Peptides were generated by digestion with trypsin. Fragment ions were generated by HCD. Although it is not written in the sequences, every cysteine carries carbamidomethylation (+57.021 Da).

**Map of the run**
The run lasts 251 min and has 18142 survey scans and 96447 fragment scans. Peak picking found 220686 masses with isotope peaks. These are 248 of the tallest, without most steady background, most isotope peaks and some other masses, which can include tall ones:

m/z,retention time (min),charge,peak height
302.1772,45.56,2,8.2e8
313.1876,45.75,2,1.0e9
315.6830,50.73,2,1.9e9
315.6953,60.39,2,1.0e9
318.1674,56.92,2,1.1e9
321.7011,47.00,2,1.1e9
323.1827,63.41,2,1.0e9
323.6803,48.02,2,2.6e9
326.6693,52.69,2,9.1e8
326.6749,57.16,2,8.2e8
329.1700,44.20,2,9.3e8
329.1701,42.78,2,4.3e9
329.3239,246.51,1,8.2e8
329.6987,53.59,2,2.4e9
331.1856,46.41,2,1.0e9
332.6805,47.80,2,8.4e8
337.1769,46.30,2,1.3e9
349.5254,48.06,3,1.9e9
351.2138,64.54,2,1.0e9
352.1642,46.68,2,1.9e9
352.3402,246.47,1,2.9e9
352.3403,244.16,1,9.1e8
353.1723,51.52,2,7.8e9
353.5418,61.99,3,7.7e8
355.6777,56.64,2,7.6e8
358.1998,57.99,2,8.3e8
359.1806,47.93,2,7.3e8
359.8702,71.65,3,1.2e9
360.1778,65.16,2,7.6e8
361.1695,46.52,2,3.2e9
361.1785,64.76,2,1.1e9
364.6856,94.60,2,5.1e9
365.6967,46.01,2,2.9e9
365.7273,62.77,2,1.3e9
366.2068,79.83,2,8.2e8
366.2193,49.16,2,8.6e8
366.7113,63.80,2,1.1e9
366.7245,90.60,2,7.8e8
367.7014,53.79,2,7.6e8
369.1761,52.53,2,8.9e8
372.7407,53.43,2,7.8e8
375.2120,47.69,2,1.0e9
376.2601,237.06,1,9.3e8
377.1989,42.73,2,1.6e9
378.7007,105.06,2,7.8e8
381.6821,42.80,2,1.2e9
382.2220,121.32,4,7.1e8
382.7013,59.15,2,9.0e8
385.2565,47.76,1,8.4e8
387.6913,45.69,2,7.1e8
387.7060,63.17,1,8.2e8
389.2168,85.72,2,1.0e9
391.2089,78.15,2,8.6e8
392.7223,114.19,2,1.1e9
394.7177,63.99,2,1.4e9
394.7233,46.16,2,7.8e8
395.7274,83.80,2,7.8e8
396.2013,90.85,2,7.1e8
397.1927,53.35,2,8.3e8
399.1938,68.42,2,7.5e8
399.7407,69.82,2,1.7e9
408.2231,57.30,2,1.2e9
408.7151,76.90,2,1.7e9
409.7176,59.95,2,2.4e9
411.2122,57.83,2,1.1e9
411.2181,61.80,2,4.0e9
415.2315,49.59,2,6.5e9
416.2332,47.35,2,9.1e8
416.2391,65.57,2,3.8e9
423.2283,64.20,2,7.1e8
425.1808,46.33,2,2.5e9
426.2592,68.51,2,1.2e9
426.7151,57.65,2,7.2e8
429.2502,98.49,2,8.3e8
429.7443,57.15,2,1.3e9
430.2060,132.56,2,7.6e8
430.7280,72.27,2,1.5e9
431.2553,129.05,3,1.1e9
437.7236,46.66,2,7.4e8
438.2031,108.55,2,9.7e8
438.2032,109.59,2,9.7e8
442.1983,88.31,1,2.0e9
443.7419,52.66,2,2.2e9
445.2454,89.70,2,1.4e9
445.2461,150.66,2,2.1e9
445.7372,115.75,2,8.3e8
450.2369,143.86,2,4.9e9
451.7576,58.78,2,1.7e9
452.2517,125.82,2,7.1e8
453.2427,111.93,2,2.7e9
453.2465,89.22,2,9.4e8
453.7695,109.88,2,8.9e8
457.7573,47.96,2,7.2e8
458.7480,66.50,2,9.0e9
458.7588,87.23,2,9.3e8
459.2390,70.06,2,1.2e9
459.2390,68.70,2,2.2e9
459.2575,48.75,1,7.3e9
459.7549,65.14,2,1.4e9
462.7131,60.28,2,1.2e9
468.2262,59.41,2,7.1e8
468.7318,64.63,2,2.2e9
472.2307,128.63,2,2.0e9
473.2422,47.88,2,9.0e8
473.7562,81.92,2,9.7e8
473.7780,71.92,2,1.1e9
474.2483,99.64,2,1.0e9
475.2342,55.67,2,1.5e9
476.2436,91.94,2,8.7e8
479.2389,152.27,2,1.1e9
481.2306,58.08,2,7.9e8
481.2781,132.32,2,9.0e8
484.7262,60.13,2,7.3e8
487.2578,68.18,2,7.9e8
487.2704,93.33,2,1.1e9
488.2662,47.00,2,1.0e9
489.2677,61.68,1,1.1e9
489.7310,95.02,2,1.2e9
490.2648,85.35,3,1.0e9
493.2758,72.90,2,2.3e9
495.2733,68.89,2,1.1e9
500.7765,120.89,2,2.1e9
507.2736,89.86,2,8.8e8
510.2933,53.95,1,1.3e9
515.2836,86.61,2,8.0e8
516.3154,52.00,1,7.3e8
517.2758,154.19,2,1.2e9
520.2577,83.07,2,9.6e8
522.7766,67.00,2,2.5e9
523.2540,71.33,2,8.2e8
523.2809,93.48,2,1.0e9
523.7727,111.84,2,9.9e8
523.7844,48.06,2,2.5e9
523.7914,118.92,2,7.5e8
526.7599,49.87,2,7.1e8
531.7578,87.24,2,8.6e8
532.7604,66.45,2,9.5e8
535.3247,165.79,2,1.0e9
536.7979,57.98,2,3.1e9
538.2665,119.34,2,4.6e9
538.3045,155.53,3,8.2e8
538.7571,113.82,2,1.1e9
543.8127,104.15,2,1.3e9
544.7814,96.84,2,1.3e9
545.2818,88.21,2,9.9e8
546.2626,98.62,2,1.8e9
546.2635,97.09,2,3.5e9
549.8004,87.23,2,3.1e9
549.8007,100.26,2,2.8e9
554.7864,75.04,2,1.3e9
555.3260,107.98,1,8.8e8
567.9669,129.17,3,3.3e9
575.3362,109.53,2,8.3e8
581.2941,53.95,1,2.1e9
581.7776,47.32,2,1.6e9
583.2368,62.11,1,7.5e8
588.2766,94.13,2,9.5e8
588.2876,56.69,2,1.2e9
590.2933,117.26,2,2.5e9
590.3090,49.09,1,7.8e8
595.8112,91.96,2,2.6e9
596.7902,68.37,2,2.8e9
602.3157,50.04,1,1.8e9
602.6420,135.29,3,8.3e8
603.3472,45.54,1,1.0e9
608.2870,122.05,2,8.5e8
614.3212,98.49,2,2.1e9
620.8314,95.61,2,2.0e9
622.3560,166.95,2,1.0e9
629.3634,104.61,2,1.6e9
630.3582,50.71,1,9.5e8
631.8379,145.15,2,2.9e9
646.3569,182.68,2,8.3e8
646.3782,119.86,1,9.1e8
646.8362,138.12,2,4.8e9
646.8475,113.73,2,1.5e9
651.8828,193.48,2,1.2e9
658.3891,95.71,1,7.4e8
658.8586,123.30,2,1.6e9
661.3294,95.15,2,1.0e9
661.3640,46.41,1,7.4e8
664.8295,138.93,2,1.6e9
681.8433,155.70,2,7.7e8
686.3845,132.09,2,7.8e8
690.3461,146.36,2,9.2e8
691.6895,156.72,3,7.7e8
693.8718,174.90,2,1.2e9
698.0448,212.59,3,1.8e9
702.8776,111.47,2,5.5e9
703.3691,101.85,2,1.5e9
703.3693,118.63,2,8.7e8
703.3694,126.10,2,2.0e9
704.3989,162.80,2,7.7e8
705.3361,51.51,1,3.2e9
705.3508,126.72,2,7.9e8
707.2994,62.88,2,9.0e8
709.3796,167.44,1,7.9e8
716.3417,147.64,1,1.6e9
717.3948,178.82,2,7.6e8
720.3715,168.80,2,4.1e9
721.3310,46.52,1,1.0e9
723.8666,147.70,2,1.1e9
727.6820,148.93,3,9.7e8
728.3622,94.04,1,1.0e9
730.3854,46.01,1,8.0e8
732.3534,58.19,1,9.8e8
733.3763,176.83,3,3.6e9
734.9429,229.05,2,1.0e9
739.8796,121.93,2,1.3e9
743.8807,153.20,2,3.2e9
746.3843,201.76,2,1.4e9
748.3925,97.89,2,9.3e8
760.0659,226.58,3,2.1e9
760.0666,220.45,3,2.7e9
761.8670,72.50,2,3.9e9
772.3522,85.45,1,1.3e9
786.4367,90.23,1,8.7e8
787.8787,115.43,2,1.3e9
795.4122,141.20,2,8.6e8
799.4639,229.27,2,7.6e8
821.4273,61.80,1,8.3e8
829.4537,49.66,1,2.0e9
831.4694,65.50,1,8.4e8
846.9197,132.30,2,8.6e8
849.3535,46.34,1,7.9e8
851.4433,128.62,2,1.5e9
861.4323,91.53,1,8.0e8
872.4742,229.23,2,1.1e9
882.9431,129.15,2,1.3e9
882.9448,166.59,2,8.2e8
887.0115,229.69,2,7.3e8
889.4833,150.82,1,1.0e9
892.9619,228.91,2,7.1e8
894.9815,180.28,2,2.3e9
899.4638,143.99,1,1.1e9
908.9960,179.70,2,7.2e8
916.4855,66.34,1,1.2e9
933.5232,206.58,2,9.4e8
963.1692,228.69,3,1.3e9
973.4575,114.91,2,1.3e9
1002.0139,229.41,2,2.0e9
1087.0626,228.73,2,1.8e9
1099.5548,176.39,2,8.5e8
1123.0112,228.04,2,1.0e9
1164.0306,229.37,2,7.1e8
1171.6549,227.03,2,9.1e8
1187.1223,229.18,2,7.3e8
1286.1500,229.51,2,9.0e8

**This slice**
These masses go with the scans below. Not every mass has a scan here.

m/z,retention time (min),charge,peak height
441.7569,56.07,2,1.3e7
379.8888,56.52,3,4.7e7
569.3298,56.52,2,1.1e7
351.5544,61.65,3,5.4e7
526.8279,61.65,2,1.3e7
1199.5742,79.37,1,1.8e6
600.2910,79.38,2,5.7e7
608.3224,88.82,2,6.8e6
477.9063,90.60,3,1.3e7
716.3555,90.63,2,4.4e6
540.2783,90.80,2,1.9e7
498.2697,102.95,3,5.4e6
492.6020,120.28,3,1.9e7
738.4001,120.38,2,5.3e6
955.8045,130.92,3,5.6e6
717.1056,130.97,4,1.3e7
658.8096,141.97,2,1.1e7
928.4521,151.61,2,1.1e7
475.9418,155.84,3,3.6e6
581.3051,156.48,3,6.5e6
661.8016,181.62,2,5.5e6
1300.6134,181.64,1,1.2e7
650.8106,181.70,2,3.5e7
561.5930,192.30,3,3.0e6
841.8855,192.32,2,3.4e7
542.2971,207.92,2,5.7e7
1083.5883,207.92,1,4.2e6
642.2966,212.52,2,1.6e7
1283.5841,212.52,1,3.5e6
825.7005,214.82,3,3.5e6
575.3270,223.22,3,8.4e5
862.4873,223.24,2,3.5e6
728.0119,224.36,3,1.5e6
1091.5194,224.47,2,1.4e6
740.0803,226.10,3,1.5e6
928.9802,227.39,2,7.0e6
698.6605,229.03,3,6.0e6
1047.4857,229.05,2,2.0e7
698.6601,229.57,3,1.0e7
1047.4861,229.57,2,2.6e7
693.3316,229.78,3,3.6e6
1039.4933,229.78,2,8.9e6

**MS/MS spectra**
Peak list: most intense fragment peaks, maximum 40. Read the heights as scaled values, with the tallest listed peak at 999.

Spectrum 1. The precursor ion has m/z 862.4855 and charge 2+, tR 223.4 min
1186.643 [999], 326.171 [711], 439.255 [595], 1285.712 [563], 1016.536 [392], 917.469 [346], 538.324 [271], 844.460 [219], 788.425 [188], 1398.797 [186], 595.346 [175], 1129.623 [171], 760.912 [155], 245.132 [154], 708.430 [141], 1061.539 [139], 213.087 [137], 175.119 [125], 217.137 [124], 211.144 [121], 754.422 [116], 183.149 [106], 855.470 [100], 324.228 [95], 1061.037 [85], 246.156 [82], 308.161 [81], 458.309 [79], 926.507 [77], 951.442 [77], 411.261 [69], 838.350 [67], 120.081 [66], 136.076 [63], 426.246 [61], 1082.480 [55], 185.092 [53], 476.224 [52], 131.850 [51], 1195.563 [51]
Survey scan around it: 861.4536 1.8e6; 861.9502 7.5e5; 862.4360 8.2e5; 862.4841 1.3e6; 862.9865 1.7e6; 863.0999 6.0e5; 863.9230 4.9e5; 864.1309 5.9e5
Ions assigned: y1 = 175.12 | internal PI-CO = 183.15 | a2 = 185.09 | internal PI = 211.14 | b2 = 213.09 | y2 = 246.16 | b3-H2O = 308.16 | internal PIL = 324.23 | b3 = 326.17 | a4 = 411.26 | b4 = 439.26 | y4 = 458.31 | b5 = 538.32 | b6 = 595.35 | b7 = 708.43 | y7 = 788.43 | y8 = 917.47 | y9 = 1016.54 | y10 = 1129.62 | y11 = 1186.64 | y12 = 1285.71 | y13 = 1398.80
Likeliest peptide: DPILVGIVESQDLVAR
Posterior probability: 99%
Could also be: none close

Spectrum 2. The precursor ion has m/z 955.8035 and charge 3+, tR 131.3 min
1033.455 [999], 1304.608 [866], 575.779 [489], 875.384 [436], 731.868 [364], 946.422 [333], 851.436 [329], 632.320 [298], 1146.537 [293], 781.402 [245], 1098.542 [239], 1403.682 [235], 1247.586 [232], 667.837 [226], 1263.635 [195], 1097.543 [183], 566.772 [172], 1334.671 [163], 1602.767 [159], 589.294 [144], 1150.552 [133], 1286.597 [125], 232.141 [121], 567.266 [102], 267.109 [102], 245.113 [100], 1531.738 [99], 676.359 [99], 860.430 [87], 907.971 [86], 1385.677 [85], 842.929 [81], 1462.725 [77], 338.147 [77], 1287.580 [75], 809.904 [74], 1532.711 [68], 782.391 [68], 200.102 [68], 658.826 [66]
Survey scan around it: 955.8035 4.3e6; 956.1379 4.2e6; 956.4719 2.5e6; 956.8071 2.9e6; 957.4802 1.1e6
Ions assigned: internal AQ = 200.10 | y2 = 232.14 | b2 = 267.11 | b3 = 338.15 | b11-H2O++ = 566.77 | b11-NH3++ = 567.27 | b11++ = 575.78 | y5 = 589.29 | b12++ = 632.32 | b13++ = 667.84 | b14++ = 731.87 | b15++ = 781.40 | b17-H2O++ = 851.44 | b17++ = 860.43 | y8 = 875.38 | b18-H2O++ = 907.97 | y9 = 946.42 | y10 = 1033.46 | y11 = 1146.54 | b11 = 1150.55 | y12 = 1247.59 | b12 = 1263.64 | y13-H2O = 1286.60 | y13-NH3 = 1287.58 | y13 = 1304.61 | b13 = 1334.67 | y14-H2O = 1385.68 | y14 = 1403.68 | b14 = 1462.73 | y15 = 1531.74 | y16 = 1602.77
Likeliest peptide: EHAKPISDSNAIAQVGTISAGNDEEVGR
Posterior probability: 98%
Could also be: none close

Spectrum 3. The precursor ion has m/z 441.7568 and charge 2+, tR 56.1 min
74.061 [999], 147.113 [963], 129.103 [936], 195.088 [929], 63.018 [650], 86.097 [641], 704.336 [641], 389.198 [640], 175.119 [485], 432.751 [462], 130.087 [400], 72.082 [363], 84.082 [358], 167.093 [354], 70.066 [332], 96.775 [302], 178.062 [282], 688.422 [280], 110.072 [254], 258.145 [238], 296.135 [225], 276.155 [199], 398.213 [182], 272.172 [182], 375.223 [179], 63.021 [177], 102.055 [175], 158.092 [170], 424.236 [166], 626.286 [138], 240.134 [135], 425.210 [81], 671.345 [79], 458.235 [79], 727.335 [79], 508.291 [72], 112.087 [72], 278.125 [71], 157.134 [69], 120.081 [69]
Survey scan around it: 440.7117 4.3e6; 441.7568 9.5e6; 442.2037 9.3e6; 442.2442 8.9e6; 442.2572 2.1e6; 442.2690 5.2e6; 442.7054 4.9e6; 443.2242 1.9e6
Ions assigned: imm V = 72.08 | imm T = 74.06 | imm K-NH3 = 84.08 | imm L/I = 86.10 | imm E = 102.06 | imm H = 110.07 | y1-H2O = 129.10 | y1-NH3 = 130.09 | y1 = 147.11 | a2 = 167.09 | b2 = 195.09 | y2-H2O = 258.15 | y2 = 276.16 | b3-H2O = 278.13 | b3 = 296.14 | y3 = 375.22 | prec-H2O++ = 432.75 | b5 = 508.29 | y6 = 688.42
Likeliest peptide: GHTIVVEK
Posterior probability: 99%
Could also be: none close

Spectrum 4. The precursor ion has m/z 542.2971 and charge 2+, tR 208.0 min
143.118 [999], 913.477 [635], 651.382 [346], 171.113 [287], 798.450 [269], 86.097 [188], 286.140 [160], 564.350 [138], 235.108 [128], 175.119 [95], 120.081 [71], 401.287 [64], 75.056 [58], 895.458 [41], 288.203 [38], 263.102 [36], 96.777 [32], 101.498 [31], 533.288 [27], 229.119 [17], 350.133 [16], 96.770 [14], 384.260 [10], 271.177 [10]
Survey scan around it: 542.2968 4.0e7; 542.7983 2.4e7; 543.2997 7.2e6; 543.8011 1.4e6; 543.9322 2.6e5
Ions assigned: imm L/I = 86.10 | imm F = 120.08 | a2 = 143.12 | b2 = 171.11 | y1 = 175.12 | internal ID = 229.12 | internal FS = 235.11 | internal DF = 263.10 | y2-NH3 = 271.18 | b3 = 286.14 | y2 = 288.20 | internal DFS = 350.13 | y3-NH3 = 384.26 | y3 = 401.29 | prec-H2O++ = 533.29 | y4 = 564.35 | y5 = 651.38 | y6 = 798.45 | y7 = 913.48
Likeliest peptide: GIDFSYLLR
Posterior probability: 99%
Could also be: none close

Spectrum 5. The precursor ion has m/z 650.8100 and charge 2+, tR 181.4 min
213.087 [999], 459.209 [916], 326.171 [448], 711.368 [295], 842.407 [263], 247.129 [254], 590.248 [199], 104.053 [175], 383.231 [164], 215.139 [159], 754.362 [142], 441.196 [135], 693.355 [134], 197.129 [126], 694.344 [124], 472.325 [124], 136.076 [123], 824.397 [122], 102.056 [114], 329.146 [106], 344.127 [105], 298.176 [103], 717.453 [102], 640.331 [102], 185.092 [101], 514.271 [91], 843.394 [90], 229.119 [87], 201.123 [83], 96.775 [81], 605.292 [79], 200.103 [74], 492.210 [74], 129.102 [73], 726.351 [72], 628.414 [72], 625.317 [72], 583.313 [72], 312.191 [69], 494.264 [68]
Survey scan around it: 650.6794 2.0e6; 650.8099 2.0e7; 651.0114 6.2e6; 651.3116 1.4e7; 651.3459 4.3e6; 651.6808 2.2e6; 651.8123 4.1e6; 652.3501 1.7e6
Ions assigned: imm E = 102.06 | imm M = 104.05 | internal PD-CO = 185.09 | internal TL-H2O = 197.13 | b2 = 200.10 | internal PD = 213.09 | internal TL = 215.14 | y2-H2O = 229.12 | y2 = 247.13 | internal PTL = 312.19 | internal PDL = 326.17 | b3 = 329.15 | internal MPD = 344.13 | internal PTLA = 383.23 | y4-H2O = 441.20 | y4 = 459.21 | internal PTLAM = 514.27 | y5 = 590.25 | b6 = 640.33 | b7-H2O = 693.36 | b7-NH3 = 694.34 | b7 = 711.37 | b8-H2O = 824.40 | b8 = 842.41
Likeliest peptide: QAEPTLAMPDLD
Posterior probability: 99%
Could also be: none close

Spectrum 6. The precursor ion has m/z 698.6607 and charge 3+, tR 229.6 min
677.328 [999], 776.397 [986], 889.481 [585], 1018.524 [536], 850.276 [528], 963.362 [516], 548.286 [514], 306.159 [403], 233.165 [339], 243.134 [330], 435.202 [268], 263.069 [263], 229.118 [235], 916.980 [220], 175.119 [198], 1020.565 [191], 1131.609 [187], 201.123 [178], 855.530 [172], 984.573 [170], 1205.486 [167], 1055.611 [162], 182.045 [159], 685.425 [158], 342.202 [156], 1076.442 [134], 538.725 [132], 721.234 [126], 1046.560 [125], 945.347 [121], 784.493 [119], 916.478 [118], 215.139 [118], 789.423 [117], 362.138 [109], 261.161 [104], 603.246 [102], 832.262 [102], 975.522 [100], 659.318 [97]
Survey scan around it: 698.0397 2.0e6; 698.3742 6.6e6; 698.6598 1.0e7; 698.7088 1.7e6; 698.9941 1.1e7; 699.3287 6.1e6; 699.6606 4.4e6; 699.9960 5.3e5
Ions assigned: y1 = 175.12 | internal VE-CO = 201.12 | internal EI-CO = 215.14 | internal VE = 229.12 | internal EI = 243.13 | b2 = 263.07 | y2 = 306.16 | internal ELV = 342.20 | b3 = 362.14 | y3 = 435.20 | y4 = 548.29 | y5-H2O = 659.32 | y5 = 677.33 | b6 = 721.23 | y6 = 776.40 | b7-H2O = 832.26 | b7 = 850.28 | y7 = 889.48 | b8-H2O = 945.35 | b8 = 963.36 | y8 = 1018.52 | b9 = 1076.44 | y9 = 1131.61 | b10 = 1205.49
Likeliest peptide: DM[Oxidation]VDDEEILELVELEMR
Posterior probability: 99%
Could also be: none close

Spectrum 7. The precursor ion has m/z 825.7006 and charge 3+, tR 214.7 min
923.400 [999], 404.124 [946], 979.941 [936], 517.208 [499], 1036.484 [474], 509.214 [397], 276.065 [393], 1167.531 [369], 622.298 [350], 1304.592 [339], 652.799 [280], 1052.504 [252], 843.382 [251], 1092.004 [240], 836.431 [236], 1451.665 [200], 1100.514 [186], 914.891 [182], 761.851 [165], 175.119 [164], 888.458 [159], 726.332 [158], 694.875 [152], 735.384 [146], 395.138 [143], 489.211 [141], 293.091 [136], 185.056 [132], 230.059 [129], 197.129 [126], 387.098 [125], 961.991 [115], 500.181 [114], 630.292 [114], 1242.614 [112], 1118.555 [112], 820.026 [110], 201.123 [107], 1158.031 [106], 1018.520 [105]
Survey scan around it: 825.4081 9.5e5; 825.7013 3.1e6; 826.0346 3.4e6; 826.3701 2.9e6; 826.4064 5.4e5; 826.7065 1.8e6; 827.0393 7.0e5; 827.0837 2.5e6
Ions assigned: y1 = 175.12 | internal LS = 201.12 | b2 = 276.07 | b3-NH3 = 387.10 | internal CYA = 395.14 | b3 = 404.12 | a4 = 489.21 | b4-NH3 = 500.18 | y4 = 509.21 | b4 = 517.21 | y5 = 622.30 | b5 = 630.29 | y11++ = 652.80 | y12++ = 726.33 | y6 = 735.38 | y13++ = 761.85 | prec-NH3+++ = 820.03 | y7 = 836.43 | y14++ = 843.38 | y15-NH3++ = 914.89 | y15++ = 923.40 | y16++ = 979.94 | y17++ = 1036.48 | y9 = 1052.50 | y18-NH3++ = 1092.00 | y18++ = 1100.51 | y19++ = 1158.03 | y10 = 1167.53 | y11 = 1304.59 | y12 = 1451.67
Likeliest peptide: CDQLICYAFHDSETLLSSCR
Posterior probability: 99%
Could also be: none close

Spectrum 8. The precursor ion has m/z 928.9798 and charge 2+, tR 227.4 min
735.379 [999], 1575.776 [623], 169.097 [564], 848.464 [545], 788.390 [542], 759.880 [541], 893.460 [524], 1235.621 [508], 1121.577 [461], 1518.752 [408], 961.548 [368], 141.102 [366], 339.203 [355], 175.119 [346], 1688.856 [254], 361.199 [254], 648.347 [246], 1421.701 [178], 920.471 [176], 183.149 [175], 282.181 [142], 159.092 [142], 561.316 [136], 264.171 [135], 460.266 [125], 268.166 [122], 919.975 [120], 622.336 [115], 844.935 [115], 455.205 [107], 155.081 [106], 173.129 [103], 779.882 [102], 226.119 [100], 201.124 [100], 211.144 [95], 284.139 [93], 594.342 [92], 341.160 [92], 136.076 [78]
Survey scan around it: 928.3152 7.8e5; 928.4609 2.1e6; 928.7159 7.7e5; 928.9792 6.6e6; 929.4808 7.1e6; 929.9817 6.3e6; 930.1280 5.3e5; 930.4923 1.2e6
Ions assigned: a2 = 141.10 | internal GP = 155.08 | imm W = 159.09 | b2 = 169.10 | internal IS-CO = 173.13 | y1 = 175.12 | internal PI-CO = 183.15 | internal IS = 201.12 | internal PI = 211.14 | b3-H2O = 264.17 | internal PIG = 268.17 | b3 = 282.18 | internal PW = 284.14 | b4 = 339.20 | internal GPW = 341.16 | y2 = 361.20 | internal GPWN = 455.21 | y3 = 460.27 | y4 = 561.32 | a6 = 594.34 | b6 = 622.34 | y5 = 648.35 | y6 = 735.38 | y12++ = 759.88 | y13-NH3++ = 779.88 | y13++ = 788.39 | y14++ = 844.94 | y7 = 848.46 | y15++ = 893.46 | prec-H2O++ = 919.98 | prec-NH3++ = 920.47 | y8 = 961.55 | y9 = 1121.58 | y10 = 1235.62 | y11 = 1421.70 | y12 = 1518.75 | y13 = 1575.78 | y14 = 1688.86
Likeliest peptide: APIGPWNCLISSTVWR
Posterior probability: 99%
Could also be: none close

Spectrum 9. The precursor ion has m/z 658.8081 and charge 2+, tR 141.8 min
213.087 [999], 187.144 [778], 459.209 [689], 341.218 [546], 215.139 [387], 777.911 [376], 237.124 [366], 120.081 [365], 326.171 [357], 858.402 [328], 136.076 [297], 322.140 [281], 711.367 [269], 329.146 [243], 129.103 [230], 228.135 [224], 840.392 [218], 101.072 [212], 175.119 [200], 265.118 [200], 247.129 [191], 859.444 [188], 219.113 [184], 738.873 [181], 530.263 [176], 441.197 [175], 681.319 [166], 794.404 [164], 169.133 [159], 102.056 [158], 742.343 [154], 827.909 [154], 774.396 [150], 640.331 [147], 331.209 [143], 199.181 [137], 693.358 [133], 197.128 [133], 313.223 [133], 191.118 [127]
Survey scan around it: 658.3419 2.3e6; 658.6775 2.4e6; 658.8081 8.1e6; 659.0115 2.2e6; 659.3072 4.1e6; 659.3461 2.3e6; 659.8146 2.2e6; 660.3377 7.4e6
Against scan 5, this peptide measures about 16.00 Da heavier. Shared peaks include that scan's b3, b6, b7, y2 and y4. Shifted by that mass: scan 5's b8 to 858.40.
Ions assigned: a1 = 101.07 | imm E = 102.06 | y2 = 247.13 | internal PDL = 326.17 | b3 = 329.15 | y4-H2O = 441.20 | y4 = 459.21 | internal PTLAM[Oxidation] = 530.26 | b6 = 640.33 | b7-H2O = 693.36 | b7 = 711.37 | b8-CH4SO = 794.40 | b8-H2O = 840.39 | b8 = 858.40
Likeliest peptide: QAEPTLAM[Oxidation]PDLD
Posterior probability: 90%
Could also be: none close

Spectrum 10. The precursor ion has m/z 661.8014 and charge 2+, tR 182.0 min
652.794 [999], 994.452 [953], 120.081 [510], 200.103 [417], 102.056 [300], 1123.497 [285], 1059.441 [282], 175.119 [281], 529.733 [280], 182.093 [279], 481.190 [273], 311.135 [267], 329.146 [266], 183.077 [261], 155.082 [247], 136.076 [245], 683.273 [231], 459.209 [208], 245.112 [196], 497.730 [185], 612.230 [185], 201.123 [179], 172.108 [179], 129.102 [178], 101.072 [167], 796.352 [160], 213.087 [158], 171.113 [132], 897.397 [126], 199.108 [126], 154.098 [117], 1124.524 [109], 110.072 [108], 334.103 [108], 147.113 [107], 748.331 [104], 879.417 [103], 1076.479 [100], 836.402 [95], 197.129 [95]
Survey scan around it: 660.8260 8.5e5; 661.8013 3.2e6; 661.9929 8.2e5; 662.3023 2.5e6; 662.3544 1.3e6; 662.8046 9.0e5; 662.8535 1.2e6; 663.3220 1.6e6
Relative to scan 5, this peptide measures about 21.98 Da heavier. Shared peaks include that scan's b2 and b3. Shifted by that mass: scan 5's y4 to 481.19, y5 to 612.23.
Ions assigned: a1 = 101.07 | imm E = 102.06 | internal PT-CO = 171.11 | a2 = 172.11 | b2-H2O = 182.09 | b2-NH3 = 183.08 | internal PT = 199.11 | b2 = 200.10 | b3-H2O = 311.14 | b3 = 329.15 | y4 = 481.19 | y5 = 612.23 | prec-H2O++ = 652.79 | y6 = 683.27 | y7 = 796.35 | y8 = 897.40 | y9 = 994.45 | b10-NH3 = 1059.44 | b10 = 1076.48 | y10 = 1123.50
Likeliest peptide: QAEPTLAMPDLD plus a sodium ion in place of a proton (+21.982 Da), site not determined
Posterior probability: 90%
Could also be: none close

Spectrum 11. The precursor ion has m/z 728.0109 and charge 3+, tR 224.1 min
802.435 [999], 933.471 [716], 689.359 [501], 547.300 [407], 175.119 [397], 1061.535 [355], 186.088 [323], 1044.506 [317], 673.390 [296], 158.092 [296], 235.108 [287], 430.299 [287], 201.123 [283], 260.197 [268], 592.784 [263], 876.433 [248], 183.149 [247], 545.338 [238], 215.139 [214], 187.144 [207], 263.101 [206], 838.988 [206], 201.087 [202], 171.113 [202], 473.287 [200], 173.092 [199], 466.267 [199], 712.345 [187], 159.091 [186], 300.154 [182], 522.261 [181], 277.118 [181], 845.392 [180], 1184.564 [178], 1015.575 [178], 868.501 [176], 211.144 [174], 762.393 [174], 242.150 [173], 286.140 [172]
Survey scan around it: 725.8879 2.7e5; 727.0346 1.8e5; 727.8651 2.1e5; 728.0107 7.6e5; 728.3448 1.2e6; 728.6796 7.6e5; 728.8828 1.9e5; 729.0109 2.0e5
Ions assigned: a2 = 158.09 | imm W = 159.09 | internal GI = 171.11 | internal AT = 173.09 | b2 = 186.09 | y3++ = 187.14 | internal DF-CO = 235.11 | y2 = 260.20 | internal DF = 263.10 | internal FE = 277.12 | internal GID = 286.14 | y4 = 430.30 | y9-H2O++ = 522.26 | y5 = 545.34 | y6 = 673.39 | b7-H2O = 712.35 | y7 = 802.44 | b8 = 845.39 | y8 = 933.47 | y9-NH3 = 1044.51 | y9 = 1061.54
Likeliest peptide: NATSWGIDFEQMEQDGLLK
Posterior probability: 99%
Could also be: none close

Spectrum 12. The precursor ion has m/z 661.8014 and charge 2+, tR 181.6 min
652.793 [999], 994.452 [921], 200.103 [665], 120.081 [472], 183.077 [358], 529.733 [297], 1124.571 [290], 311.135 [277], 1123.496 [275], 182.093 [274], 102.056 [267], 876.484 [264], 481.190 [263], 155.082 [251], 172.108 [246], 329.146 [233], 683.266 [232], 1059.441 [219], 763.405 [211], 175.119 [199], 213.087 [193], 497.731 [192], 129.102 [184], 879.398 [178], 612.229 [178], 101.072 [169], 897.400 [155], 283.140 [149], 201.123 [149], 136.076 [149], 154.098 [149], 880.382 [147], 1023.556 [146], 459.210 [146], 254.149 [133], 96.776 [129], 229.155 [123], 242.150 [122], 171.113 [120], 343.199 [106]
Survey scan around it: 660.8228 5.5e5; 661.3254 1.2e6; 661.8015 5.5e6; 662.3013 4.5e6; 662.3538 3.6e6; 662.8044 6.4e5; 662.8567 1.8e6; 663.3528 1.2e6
The same precursor as scan 10 and at about the same time. The peaks in common include scan 10's b2, b3, y4, y5, y6, y8, y9 and y10.
Ions assigned: a1 = 101.07 | imm E = 102.06 | a2 = 172.11 | b2-H2O = 182.09 | b2-NH3 = 183.08 | b2 = 200.10 | b3-H2O = 311.14 | b3 = 329.15 | y4 = 481.19 | y5 = 612.23 | prec-H2O++ = 652.79 | y6 = 683.27 | y8 = 897.40 | y9 = 994.45 | b10-NH3 = 1059.44 | y10 = 1123.50
Likeliest peptide: QAEPTLAMPDLD plus a sodium ion in place of a proton (+21.982 Da), site not determined
Posterior probability: 90%
Could also be: none close

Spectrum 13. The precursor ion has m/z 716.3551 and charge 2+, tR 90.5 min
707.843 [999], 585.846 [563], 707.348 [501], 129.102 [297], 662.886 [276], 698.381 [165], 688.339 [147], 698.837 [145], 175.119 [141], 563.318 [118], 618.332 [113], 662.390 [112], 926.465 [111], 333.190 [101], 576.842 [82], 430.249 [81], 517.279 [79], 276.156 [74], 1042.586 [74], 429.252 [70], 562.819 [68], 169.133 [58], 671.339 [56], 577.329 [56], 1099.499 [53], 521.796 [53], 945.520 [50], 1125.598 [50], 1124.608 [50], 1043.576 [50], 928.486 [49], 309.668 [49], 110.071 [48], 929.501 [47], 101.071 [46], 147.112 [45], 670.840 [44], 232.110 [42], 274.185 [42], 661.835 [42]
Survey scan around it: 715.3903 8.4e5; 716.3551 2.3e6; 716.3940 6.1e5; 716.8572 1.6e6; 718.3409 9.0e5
Ions assigned: a1 = 101.07 | y1 = 175.12 | y3 = 333.19 | y5 = 618.33 | prec-H2O++ = 707.35 | prec-NH3++ = 707.84 | y8-NH3 = 926.47 | b9 = 1099.50 | y10-H2O = 1125.60
Likeliest peptide: QCSLPLDRETGR
Posterior probability: 90%
Could also be: none close

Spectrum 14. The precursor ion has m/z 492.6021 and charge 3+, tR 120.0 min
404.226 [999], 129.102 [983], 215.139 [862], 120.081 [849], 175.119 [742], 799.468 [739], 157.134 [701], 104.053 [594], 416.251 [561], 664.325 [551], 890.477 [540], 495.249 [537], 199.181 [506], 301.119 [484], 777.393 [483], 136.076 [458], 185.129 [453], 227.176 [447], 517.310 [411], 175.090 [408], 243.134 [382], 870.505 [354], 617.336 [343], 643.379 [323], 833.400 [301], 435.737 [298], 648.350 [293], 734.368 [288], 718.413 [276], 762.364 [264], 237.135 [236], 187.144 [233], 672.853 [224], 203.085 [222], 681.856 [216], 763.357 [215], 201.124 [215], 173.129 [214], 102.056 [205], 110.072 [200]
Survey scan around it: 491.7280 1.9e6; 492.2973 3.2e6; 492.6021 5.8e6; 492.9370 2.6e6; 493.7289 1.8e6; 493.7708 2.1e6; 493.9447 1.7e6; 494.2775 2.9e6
Ions assigned: imm E = 102.06 | imm M = 104.05 | y1 = 175.12 | a2 = 215.14 | b2 = 243.13 | y4 = 404.23 | y5 = 517.31 | y11++ = 617.34 | y6 = 648.35 | y12-H2O++ = 672.85 | y12++ = 681.86 | y7 = 777.39 | y8 = 890.48
Likeliest peptide: LENTKLEMLGTAR
Posterior probability: 99%
Could also be: none close

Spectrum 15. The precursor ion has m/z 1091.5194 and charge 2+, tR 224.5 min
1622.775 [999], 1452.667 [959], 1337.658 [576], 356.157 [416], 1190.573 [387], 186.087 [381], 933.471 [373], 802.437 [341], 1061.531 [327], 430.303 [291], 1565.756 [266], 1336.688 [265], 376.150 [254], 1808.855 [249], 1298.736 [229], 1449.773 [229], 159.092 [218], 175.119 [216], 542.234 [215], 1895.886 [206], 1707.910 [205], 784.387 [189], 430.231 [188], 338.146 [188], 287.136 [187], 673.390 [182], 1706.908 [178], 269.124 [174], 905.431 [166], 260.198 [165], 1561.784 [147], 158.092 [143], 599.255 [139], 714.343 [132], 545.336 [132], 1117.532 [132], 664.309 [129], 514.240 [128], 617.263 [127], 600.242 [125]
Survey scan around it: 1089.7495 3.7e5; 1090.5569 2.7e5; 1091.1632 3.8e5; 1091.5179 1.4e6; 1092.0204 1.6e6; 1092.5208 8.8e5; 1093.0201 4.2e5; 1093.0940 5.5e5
Same neutral mass as scan 11, at another charge and at about the same time. Shared peaks include that scan's b2, y2, y4, y6, y7, y8 and y9.
Ions assigned: a2 = 158.09 | imm W = 159.09 | b2 = 186.09 | y2 = 260.20 | b3-H2O = 269.12 | b3 = 287.14 | b4-H2O = 356.16 | y4 = 430.30 | b5-H2O = 542.23 | b6-H2O = 599.26 | b6-NH3 = 600.24 | b6 = 617.26 | y6 = 673.39 | y7 = 802.44 | y8 = 933.47 | y9 = 1061.53 | y10 = 1190.57 | y12 = 1452.67 | y13 = 1565.76 | y14 = 1622.78 | y15 = 1808.86 | y16 = 1895.89
Likeliest peptide: NATSWGIDFEQMEQDGLLK
Posterior probability: 90%
Could also be: none close

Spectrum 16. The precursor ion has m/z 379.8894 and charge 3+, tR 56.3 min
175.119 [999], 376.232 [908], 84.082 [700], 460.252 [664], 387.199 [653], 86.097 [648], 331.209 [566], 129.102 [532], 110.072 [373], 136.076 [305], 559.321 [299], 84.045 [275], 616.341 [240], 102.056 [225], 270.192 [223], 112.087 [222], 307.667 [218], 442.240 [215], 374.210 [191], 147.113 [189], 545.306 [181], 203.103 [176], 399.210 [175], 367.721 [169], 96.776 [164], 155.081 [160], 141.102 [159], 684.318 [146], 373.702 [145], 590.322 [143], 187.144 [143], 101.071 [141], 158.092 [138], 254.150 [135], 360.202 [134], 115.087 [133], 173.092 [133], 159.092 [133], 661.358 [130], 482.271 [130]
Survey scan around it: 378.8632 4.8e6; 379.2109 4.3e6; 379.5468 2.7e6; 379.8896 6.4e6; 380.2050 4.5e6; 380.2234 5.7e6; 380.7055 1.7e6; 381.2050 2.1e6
Ions assigned: imm L/I = 86.10 | imm R-NH3 = 112.09 | y1-NH3 = 158.09 | y1 = 175.12 | b2 = 270.19 | b6-NH3++ = 367.72 | prec-NH3+++ = 374.21 | b6++ = 376.23 | y3 = 387.20 | b8++ = 482.27
Likeliest peptide: RLIRPDPDR
Posterior probability: 85%
Could also be: none close

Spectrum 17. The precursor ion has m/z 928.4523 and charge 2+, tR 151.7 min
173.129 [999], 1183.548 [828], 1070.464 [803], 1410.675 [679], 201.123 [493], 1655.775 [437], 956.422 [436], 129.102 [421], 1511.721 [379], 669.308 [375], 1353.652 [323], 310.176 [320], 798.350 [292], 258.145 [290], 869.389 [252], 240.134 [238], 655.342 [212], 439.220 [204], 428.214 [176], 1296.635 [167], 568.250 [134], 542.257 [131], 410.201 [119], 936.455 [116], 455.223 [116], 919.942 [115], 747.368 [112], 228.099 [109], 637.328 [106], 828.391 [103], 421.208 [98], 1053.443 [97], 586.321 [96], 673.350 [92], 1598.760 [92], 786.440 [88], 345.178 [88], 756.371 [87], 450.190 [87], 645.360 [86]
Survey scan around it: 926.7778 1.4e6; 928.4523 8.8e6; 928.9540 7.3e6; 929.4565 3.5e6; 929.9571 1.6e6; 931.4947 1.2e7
Ions assigned: a2 = 173.13 | b2 = 201.12 | b3-H2O = 240.13 | b3 = 258.15 | y2 = 310.18 | b4 = 345.18 | y3-H2O = 421.21 | b5-H2O = 428.21 | y3 = 439.22 | b7-H2O = 542.26 | a8 = 645.36 | b8-H2O = 655.34 | y5 = 669.31 | b8 = 673.35 | y14++ = 756.37 | b9 = 786.44 | y6 = 798.35 | y16++ = 828.39 | y7 = 869.39 | prec-NH3++ = 919.94 | y8 = 956.42 | y9-NH3 = 1053.44 | y9 = 1070.46 | y10 = 1183.55 | y11 = 1296.64 | y12 = 1353.65 | y13 = 1410.68 | y14 = 1511.72 | y15 = 1598.76 | y16 = 1655.78
Likeliest peptide: SIGSTGGLLNSAETEEKY
Posterior probability: 99%
Could also be: none close

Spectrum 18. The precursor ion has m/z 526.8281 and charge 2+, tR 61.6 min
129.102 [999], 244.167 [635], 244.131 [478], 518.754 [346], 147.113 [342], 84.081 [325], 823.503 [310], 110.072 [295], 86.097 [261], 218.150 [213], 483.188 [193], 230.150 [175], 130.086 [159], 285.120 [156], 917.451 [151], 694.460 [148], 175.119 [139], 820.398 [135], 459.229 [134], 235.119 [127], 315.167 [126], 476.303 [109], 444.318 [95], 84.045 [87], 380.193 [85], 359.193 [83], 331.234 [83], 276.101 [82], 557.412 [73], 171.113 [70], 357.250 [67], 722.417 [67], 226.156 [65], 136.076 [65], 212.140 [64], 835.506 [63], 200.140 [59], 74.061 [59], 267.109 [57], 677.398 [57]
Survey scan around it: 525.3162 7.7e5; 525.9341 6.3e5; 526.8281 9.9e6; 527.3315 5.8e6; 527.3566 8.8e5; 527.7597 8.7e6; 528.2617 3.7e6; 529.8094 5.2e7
Ions assigned: a1 = 74.06 | imm E-H2O = 84.05 | imm K-NH3 = 84.08 | imm L/I = 86.10 | imm H = 110.07 | y1-H2O = 129.10 | y1-NH3 = 130.09 | y1 = 147.11 | y2-H2O = 200.14 | b2-H2O = 212.14 | y2 = 218.15 | b2 = 230.15 | y3 = 331.23 | b3 = 359.19 | internal EHI = 380.19 | y4 = 444.32 | y8++ = 476.30 | y6 = 694.46 | b6 = 722.42 | y7 = 823.50 | b7 = 835.51
Likeliest peptide: TKEHILLAK
Posterior probability: 99%
Could also be: none close

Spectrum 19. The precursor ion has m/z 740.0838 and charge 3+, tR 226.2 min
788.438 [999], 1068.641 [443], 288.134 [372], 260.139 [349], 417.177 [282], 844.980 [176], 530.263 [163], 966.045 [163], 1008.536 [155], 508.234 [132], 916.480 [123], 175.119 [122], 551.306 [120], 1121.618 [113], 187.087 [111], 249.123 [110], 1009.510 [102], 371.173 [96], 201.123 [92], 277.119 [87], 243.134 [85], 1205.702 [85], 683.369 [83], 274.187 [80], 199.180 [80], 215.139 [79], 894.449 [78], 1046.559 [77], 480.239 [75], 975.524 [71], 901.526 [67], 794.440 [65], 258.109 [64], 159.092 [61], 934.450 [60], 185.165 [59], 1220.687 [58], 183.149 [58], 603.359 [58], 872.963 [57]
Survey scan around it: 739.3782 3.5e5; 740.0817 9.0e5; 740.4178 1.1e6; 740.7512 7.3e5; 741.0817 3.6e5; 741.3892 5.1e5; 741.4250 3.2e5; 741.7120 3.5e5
Ions assigned: imm W = 159.09 | y1 = 175.12 | internal LT = 215.14 | internal EL = 243.13 | a2 = 260.14 | y2 = 274.19 | b2 = 288.13 | internal PLC = 371.17 | b3 = 417.18 | internal PLCH = 508.23 | b4 = 530.26 | y11++ = 603.36 | y12++ = 683.37 | y14++ = 788.44 | y15++ = 844.98 | y16++ = 901.53 | y17++ = 966.05 | y10 = 1068.64 | y11 = 1205.70
Likeliest peptide: TWELIPLCHPIALTGLEVR
Posterior probability: 90%
Could also be: none close

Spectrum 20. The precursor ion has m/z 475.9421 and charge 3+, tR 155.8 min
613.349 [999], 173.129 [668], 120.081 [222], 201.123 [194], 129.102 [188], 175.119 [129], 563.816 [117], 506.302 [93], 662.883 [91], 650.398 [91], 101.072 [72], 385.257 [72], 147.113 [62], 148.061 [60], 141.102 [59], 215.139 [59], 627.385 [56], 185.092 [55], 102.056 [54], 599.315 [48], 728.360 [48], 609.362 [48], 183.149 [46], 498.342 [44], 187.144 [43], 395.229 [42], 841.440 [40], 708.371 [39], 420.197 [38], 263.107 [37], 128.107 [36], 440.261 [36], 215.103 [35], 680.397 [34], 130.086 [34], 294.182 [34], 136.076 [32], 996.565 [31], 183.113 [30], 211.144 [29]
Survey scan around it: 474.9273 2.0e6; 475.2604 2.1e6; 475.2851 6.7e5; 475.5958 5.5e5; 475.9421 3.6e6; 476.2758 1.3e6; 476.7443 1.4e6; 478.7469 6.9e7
Ions assigned: imm E = 102.06 | a2 = 173.13 | y1 = 175.12 | b2-H2O = 183.11 | internal LP-CO = 183.15 | b2 = 201.12 | internal LP = 211.14 | internal VD = 215.10 | y3 = 385.26 | y4 = 498.34 | y8++ = 506.30 | y9++ = 563.82 | y10++ = 613.35 | y5 = 627.39 | y11++ = 662.88
Likeliest peptide: TVVDRLDELPIR
Posterior probability: 99%
Could also be: none close

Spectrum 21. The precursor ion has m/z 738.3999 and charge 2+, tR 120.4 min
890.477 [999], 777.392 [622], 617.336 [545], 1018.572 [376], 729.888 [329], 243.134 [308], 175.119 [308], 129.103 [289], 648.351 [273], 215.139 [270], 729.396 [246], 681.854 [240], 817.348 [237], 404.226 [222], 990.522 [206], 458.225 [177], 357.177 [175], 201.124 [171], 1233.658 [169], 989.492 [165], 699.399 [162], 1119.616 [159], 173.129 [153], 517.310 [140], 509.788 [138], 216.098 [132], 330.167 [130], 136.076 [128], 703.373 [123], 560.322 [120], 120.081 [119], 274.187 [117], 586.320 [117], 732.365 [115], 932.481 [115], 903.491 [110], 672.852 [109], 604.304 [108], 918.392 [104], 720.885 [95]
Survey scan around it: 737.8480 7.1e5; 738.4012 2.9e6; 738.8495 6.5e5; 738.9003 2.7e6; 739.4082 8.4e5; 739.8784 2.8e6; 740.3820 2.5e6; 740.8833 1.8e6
Same neutral mass as scan 14, in a different charge state and at about the same time. Shared peaks include that scan's y1, y4, y5, y6, y7, y8, y11++ and y12++.
Ions assigned: y1 = 175.12 | a2 = 215.14 | internal NT = 216.10 | b2 = 243.13 | b3 = 357.18 | y4 = 404.23 | b4 = 458.23 | y9++ = 509.79 | y5 = 517.31 | b5 = 586.32 | y11++ = 617.34 | y6 = 648.35 | y12-H2O++ = 672.85 | y12++ = 681.85 | b6 = 699.40 | prec-H2O++ = 729.40 | prec-NH3++ = 729.89 | y7 = 777.39 | y8 = 890.48 | y9 = 1018.57 | y10 = 1119.62 | y11 = 1233.66
Likeliest peptide: LENTKLEMLGTAR
Posterior probability: 99%
Could also be: none close

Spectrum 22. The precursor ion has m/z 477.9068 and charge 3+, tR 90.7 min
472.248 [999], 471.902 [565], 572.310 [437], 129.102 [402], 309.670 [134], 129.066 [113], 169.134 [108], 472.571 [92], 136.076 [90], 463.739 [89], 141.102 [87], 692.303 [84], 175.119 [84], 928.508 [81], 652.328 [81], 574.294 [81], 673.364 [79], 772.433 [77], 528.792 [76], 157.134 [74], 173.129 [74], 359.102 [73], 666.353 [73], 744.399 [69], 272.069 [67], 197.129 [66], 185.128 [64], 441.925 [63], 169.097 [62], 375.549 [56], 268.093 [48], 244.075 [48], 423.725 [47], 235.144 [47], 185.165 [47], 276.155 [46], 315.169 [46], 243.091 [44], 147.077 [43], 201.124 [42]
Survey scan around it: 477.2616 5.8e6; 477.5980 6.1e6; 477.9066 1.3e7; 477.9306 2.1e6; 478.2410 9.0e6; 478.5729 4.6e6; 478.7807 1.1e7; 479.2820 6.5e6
Ions assigned: internal SL-CO = 173.13 | y1 = 175.12 | internal SL = 201.12 | b2-NH3 = 272.07 | y5++ = 309.67 | b3-NH3 = 359.10 | y7++ = 423.73 | y8-NH3++ = 463.74 | prec-H2O+++ = 471.90 | y8++ = 472.25 | y9++ = 528.79 | y10++ = 572.31 | y11++ = 652.33
Likeliest peptide: QCSLPLDRETGR
Posterior probability: 99%
Could also be: none close

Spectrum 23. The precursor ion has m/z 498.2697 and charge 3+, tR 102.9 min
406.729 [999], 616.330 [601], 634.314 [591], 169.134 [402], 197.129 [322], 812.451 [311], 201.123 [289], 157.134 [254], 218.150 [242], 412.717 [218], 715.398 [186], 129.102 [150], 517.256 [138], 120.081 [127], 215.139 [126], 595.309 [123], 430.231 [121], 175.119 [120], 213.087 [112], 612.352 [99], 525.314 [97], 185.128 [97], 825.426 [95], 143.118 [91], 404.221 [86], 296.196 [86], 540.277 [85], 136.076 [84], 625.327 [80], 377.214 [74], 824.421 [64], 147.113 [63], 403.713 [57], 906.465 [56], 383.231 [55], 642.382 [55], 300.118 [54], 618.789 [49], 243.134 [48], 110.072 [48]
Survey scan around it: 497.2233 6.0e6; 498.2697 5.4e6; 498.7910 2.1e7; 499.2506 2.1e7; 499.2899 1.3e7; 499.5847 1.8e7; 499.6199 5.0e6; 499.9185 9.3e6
Ions assigned: y1 = 175.12 | a2 = 215.14 | b2 = 243.13 | y4 = 404.22 | y11-H2O++ = 616.33 | y11++ = 625.33 | y8 = 906.47
Likeliest peptide: LENTKLEM[Oxidation]LGTAR at M+1
Posterior probability: 55%
Could also be: none close

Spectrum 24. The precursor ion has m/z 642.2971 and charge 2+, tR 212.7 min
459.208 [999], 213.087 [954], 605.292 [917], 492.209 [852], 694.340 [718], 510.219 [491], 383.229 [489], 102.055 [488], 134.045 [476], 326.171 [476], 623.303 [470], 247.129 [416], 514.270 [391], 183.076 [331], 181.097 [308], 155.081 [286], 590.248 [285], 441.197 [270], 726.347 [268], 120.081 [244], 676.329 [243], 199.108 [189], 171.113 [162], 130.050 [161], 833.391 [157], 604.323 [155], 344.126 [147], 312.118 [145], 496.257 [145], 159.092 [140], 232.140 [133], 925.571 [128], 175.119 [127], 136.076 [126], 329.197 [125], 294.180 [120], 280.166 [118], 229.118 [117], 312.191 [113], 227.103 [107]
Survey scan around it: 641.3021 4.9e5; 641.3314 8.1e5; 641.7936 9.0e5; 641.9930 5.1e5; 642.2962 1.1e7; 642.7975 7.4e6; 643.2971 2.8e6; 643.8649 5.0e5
Against scan 5, the neutral mass is about 17.03 Da lighter. The peaks in common include scan 5's y2, y4 and y5. Shifted by that mass: that scan's b2 to 183.08, b3 to 312.12, b6 to 623.30, b7 to 694.34.
Ions assigned: imm E = 102.06 | y1 = 134.05 | a2 = 155.08 | internal PT-CO = 171.11 | internal PT-H2O = 181.10 | b2 = 183.08 | internal PT = 199.11 | internal PD = 213.09 | internal EP = 227.10 | y2-H2O = 229.12 | y2 = 247.13 | internal PTL-H2O = 294.18 | b3 = 312.12 | internal PTL = 312.19 | internal PDL = 326.17 | internal MPD = 344.13 | internal PTLA = 383.23 | y4-H2O = 441.20 | y4 = 459.21 | b5-H2O = 492.21 | b5 = 510.22 | internal PTLAM = 514.27 | y5 = 590.25 | b6-H2O = 605.29 | b6 = 623.30 | b7-H2O = 676.33 | b7 = 694.34
Likeliest peptide: [Gln->pyro-Glu]-QAEPTLAMPDLD
Posterior probability: 99%
Could also be: none close

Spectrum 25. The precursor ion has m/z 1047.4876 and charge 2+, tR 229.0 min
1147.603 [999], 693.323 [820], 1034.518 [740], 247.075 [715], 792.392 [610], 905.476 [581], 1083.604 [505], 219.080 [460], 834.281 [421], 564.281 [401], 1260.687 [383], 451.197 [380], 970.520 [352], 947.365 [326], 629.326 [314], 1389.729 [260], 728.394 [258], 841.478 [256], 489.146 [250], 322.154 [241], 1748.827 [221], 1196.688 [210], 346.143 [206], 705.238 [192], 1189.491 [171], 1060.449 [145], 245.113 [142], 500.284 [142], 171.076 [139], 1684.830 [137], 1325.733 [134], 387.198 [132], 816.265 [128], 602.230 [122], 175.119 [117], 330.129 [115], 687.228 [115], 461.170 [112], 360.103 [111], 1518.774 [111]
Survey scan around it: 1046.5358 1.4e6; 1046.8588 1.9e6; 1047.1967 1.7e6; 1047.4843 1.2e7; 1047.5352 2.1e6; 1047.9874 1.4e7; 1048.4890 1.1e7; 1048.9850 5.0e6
Ions assigned: y1 = 175.12 | a2 = 219.08 | b2 = 247.08 | y2 = 322.15 | internal VDD = 330.13 | b3 = 346.14 | internal DDE = 360.10 | y3-CH4SO = 387.20 | y3 = 451.20 | b4 = 461.17 | internal DDEE = 489.15 | y4-CH4SO = 500.28 | y4 = 564.28 | y5-CH4SO = 629.33 | b6-H2O = 687.23 | y5 = 693.32 | b6 = 705.24 | y6-CH4SO = 728.39 | y6 = 792.39 | b7-H2O = 816.27 | b7 = 834.28 | y7-CH4SO = 841.48 | y7 = 905.48 | b8 = 947.37 | y8-CH4SO = 970.52 | y8 = 1034.52 | b9 = 1060.45 | y9-CH4SO = 1083.60 | y9 = 1147.60 | b10 = 1189.49 | y10-CH4SO = 1196.69 | y10 = 1260.69 | y11-CH4SO = 1325.73 | y11 = 1389.73 | y12 = 1518.77 | y14-CH4SO = 1684.83 | y14 = 1748.83
Likeliest peptide: DMVDDEEILELVELEM[Oxidation]R
Posterior probability: 99%
Could also be: none close

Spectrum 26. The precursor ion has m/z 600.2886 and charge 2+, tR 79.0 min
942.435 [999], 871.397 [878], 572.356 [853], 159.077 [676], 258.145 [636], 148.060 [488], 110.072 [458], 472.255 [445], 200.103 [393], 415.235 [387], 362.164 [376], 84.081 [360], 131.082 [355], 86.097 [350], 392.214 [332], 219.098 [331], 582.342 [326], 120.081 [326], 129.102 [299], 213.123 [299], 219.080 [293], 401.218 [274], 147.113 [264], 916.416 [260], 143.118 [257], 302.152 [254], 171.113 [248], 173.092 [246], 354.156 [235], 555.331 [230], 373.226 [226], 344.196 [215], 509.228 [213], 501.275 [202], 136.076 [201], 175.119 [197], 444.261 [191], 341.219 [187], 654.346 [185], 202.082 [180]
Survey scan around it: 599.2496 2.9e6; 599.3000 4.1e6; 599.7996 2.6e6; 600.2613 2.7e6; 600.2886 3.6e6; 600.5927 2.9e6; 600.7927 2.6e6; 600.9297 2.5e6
Ions assigned: imm K-NH3 = 84.08 | y1-H2O = 129.10 | a2 = 131.08 | imm Y = 136.08 | y1 = 147.11 | b2 = 159.08 | b3 = 258.15 | y4 = 392.21 | y6 = 654.35 | y8 = 871.40 | y9 = 942.44
Likeliest peptide: SAVAGCYVTSGK
Posterior probability: 99%
Could also be: none close

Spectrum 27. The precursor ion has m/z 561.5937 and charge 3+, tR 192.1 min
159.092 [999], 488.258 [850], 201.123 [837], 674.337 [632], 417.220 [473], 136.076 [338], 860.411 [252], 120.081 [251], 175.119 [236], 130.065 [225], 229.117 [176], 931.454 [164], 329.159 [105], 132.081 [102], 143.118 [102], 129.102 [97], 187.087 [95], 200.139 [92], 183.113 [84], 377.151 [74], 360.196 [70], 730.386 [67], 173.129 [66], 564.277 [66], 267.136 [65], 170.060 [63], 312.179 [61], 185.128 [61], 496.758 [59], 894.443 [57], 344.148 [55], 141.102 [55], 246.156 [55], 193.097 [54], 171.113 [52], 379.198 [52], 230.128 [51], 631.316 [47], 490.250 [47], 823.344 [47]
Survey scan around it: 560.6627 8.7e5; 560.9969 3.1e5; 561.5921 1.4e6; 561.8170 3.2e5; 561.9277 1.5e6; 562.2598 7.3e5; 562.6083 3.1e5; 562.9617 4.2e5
Ions assigned: imm Y = 136.08 | imm W = 159.09 | y1 = 175.12 | a2 = 201.12 | b2 = 229.12 | y2 = 246.16 | y6-NH3++ = 329.16 | b3 = 344.15 | y3 = 360.20 | y4 = 417.22 | y5 = 488.26 | y6 = 674.34 | b8 = 823.34 | y7 = 860.41 | y8 = 931.45
Likeliest peptide: DLDSTGYAWWAGNAR
Posterior probability: 99%
Could also be: none close

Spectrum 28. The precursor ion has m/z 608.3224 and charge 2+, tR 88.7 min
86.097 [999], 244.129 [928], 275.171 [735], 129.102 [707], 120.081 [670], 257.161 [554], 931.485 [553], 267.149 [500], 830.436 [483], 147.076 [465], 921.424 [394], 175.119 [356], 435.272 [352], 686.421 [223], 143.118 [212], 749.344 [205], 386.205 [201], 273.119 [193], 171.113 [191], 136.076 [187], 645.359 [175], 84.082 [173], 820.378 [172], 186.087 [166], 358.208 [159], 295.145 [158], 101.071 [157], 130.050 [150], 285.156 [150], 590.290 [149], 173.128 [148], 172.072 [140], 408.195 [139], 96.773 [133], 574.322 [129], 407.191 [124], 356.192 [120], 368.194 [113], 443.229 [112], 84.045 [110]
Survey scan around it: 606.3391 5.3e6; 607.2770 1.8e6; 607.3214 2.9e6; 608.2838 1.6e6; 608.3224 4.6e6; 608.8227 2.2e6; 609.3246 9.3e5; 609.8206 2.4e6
Ions assigned: imm Q-NH3 = 84.05 | imm K-NH3 = 84.08 | imm L/I = 86.10 | imm Q = 101.07 | y1-NH3 = 130.05 | internal GL-CO = 143.12 | y1 = 147.08 | internal GL = 171.11 | b3 = 172.07 | internal GQ = 186.09 | y2-H2O = 257.16 | b4-H2O = 267.15 | y2 = 275.17 | b4 = 285.16 | a5 = 358.21 | b5-H2O = 368.19 | b5 = 386.21 | b6 = 443.23 | y5 = 574.32 | y6 = 645.36 | y8 = 830.44 | y9 = 931.49
Likeliest peptide: GGGLTGQADAIKQ
Posterior probability: 99%
Could also be: none close

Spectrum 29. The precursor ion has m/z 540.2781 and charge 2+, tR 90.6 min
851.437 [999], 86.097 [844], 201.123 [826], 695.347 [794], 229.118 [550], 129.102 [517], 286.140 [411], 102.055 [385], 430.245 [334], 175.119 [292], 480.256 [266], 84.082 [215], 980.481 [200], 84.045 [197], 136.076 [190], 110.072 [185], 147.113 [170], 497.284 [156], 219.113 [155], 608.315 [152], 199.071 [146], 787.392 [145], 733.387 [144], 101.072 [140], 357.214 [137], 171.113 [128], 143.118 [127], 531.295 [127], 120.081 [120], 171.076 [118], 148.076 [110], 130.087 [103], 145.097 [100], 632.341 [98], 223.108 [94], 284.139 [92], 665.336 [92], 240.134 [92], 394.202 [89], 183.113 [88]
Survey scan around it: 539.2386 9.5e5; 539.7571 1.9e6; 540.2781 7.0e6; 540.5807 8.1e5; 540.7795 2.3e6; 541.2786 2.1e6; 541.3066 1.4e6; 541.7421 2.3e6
Ions assigned: imm E-H2O = 84.05 | imm Q = 101.07 | imm E = 102.06 | imm F = 120.08 | y1 = 175.12 | a2 = 201.12 | b2 = 229.12 | b3 = 286.14 | y4 = 480.26 | y5 = 608.32 | y6 = 695.35 | y8 = 851.44 | y9 = 980.48
Likeliest peptide: VEGVSQGFTR
Posterior probability: 99%
Could also be: none close

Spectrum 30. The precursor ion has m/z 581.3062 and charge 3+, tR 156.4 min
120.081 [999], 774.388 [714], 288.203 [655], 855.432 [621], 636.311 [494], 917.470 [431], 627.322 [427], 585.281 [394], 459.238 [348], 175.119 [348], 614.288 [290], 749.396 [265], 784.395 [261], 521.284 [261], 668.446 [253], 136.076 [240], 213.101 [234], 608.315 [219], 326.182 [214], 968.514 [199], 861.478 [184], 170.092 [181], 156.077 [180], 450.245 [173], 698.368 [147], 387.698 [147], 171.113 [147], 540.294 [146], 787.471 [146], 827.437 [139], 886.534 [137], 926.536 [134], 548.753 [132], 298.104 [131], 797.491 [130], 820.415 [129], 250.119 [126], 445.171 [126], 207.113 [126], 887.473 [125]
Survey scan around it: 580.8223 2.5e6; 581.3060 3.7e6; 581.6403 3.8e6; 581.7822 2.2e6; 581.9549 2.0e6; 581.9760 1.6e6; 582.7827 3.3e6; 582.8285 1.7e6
Ions assigned: b2-NH3++ = 120.08 | internal LG = 171.11 | y1 = 175.12 | y2 = 288.20 | y6++ = 387.70 | b5 = 614.29 | y5 = 627.32 | y6 = 774.39 | b7 = 784.40 | a8 = 827.44 | b8 = 855.43 | y7 = 887.47 | b9 = 968.51
Likeliest peptide: VRDDQLGAIFAH[Oxidation]DIR
Posterior probability: 55%
Could also be: none close

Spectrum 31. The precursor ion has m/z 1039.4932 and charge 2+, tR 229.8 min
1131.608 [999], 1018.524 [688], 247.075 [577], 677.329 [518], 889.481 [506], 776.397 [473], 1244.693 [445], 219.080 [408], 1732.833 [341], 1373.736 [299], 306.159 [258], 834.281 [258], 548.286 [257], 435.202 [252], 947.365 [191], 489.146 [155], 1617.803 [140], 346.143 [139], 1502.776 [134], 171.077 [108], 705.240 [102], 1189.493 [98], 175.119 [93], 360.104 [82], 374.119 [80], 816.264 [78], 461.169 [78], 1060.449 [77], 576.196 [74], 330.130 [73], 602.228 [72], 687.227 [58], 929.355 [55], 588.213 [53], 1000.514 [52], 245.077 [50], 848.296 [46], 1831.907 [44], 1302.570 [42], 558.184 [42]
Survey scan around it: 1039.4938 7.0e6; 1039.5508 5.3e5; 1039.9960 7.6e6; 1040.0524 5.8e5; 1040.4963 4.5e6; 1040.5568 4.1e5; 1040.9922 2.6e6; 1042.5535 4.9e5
Compared with scan 6, this peptide measures about 15.99 Da lighter. The peaks in common include that scan's y2, y3, y4, y5, y6, y7, y8 and y9. Moved by the same mass: scan 6's b2 to 247.08, b3 to 346.14, b6 to 705.24, b7 to 834.28, b8 to 947.37.
Ions assigned: y1 = 175.12 | a2 = 219.08 | internal DE = 245.08 | b2 = 247.08 | y2 = 306.16 | internal VDD = 330.13 | b3 = 346.14 | internal DDE = 360.10 | internal DEE = 374.12 | y3 = 435.20 | b4 = 461.17 | internal DDEE = 489.15 | y4 = 548.29 | b5-H2O = 558.18 | b5 = 576.20 | y5 = 677.33 | b6-H2O = 687.23 | b6 = 705.24 | y6 = 776.40 | b7-H2O = 816.26 | b7 = 834.28 | y7 = 889.48 | b8-H2O = 929.36 | b8 = 947.37 | y8-H2O = 1000.51 | y8 = 1018.52 | b9 = 1060.45 | y9 = 1131.61 | b10 = 1189.49 | y10 = 1244.69 | b11 = 1302.57 | y11 = 1373.74 | y12 = 1502.78 | y13 = 1617.80 | y14 = 1732.83 | y15 = 1831.91
Likeliest peptide: DMVDDEEILELVELEMR
Posterior probability: 99%
Could also be: none close

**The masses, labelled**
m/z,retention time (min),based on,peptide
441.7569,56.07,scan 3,GHTIVVEK
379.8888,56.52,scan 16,RLIRPDPDR
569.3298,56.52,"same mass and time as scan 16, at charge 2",RLIRPDPDR
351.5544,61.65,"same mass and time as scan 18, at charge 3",TKEHILLAK
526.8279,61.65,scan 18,TKEHILLAK
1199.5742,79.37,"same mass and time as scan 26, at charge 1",SAVAGCYVTSGK
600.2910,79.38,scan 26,SAVAGCYVTSGK
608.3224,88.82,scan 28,GGGLTGQADAIKQ
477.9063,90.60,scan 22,QCSLPLDRETGR
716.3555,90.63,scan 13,QCSLPLDRETGR
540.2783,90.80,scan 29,VEGVSQGFTR
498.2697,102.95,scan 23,LENTKLEM[Oxidation]LGTAR at M+1 (uncertain)
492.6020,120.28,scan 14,LENTKLEMLGTAR
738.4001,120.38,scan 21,LENTKLEMLGTAR
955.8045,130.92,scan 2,EHAKPISDSNAIAQVGTISAGNDEEVGR
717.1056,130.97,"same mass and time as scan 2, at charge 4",EHAKPISDSNAIAQVGTISAGNDEEVGR
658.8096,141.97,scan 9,QAEPTLAM[Oxidation]PDLD
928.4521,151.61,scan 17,SIGSTGGLLNSAETEEKY
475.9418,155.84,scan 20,TVVDRLDELPIR
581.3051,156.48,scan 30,VRDDQLGAIFAH[Oxidation]DIR (uncertain)
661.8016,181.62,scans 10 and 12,"QAEPTLAMPDLD plus a sodium ion in place of a proton (+21.982 Da), site not determined"
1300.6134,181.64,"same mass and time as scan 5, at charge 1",QAEPTLAMPDLD
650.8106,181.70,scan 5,QAEPTLAMPDLD
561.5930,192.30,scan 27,DLDSTGYAWWAGNAR
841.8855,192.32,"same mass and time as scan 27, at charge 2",DLDSTGYAWWAGNAR
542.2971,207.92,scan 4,GIDFSYLLR
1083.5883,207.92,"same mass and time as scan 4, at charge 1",GIDFSYLLR
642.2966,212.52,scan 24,[Gln->pyro-Glu]-QAEPTLAMPDLD
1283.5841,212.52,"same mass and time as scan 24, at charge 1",[Gln->pyro-Glu]-QAEPTLAMPDLD
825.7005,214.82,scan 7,CDQLICYAFHDSETLLSSCR
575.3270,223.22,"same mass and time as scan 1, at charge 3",DPILVGIVESQDLVAR
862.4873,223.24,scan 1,DPILVGIVESQDLVAR
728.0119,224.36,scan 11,NATSWGIDFEQMEQDGLLK
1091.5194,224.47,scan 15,NATSWGIDFEQMEQDGLLK
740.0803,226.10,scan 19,TWELIPLCHPIALTGLEVR
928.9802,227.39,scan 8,APIGPWNCLISSTVWR
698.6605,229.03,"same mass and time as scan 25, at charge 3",DMVDDEEILELVELEM[Oxidation]R
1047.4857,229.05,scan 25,DMVDDEEILELVELEM[Oxidation]R
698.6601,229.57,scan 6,DM[Oxidation]VDDEEILELVELEMR
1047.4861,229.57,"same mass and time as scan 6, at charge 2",DM[Oxidation]VDDEEILELVELEMR
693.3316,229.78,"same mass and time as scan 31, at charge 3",DMVDDEEILELVELEMR
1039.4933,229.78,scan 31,DMVDDEEILELVELEMR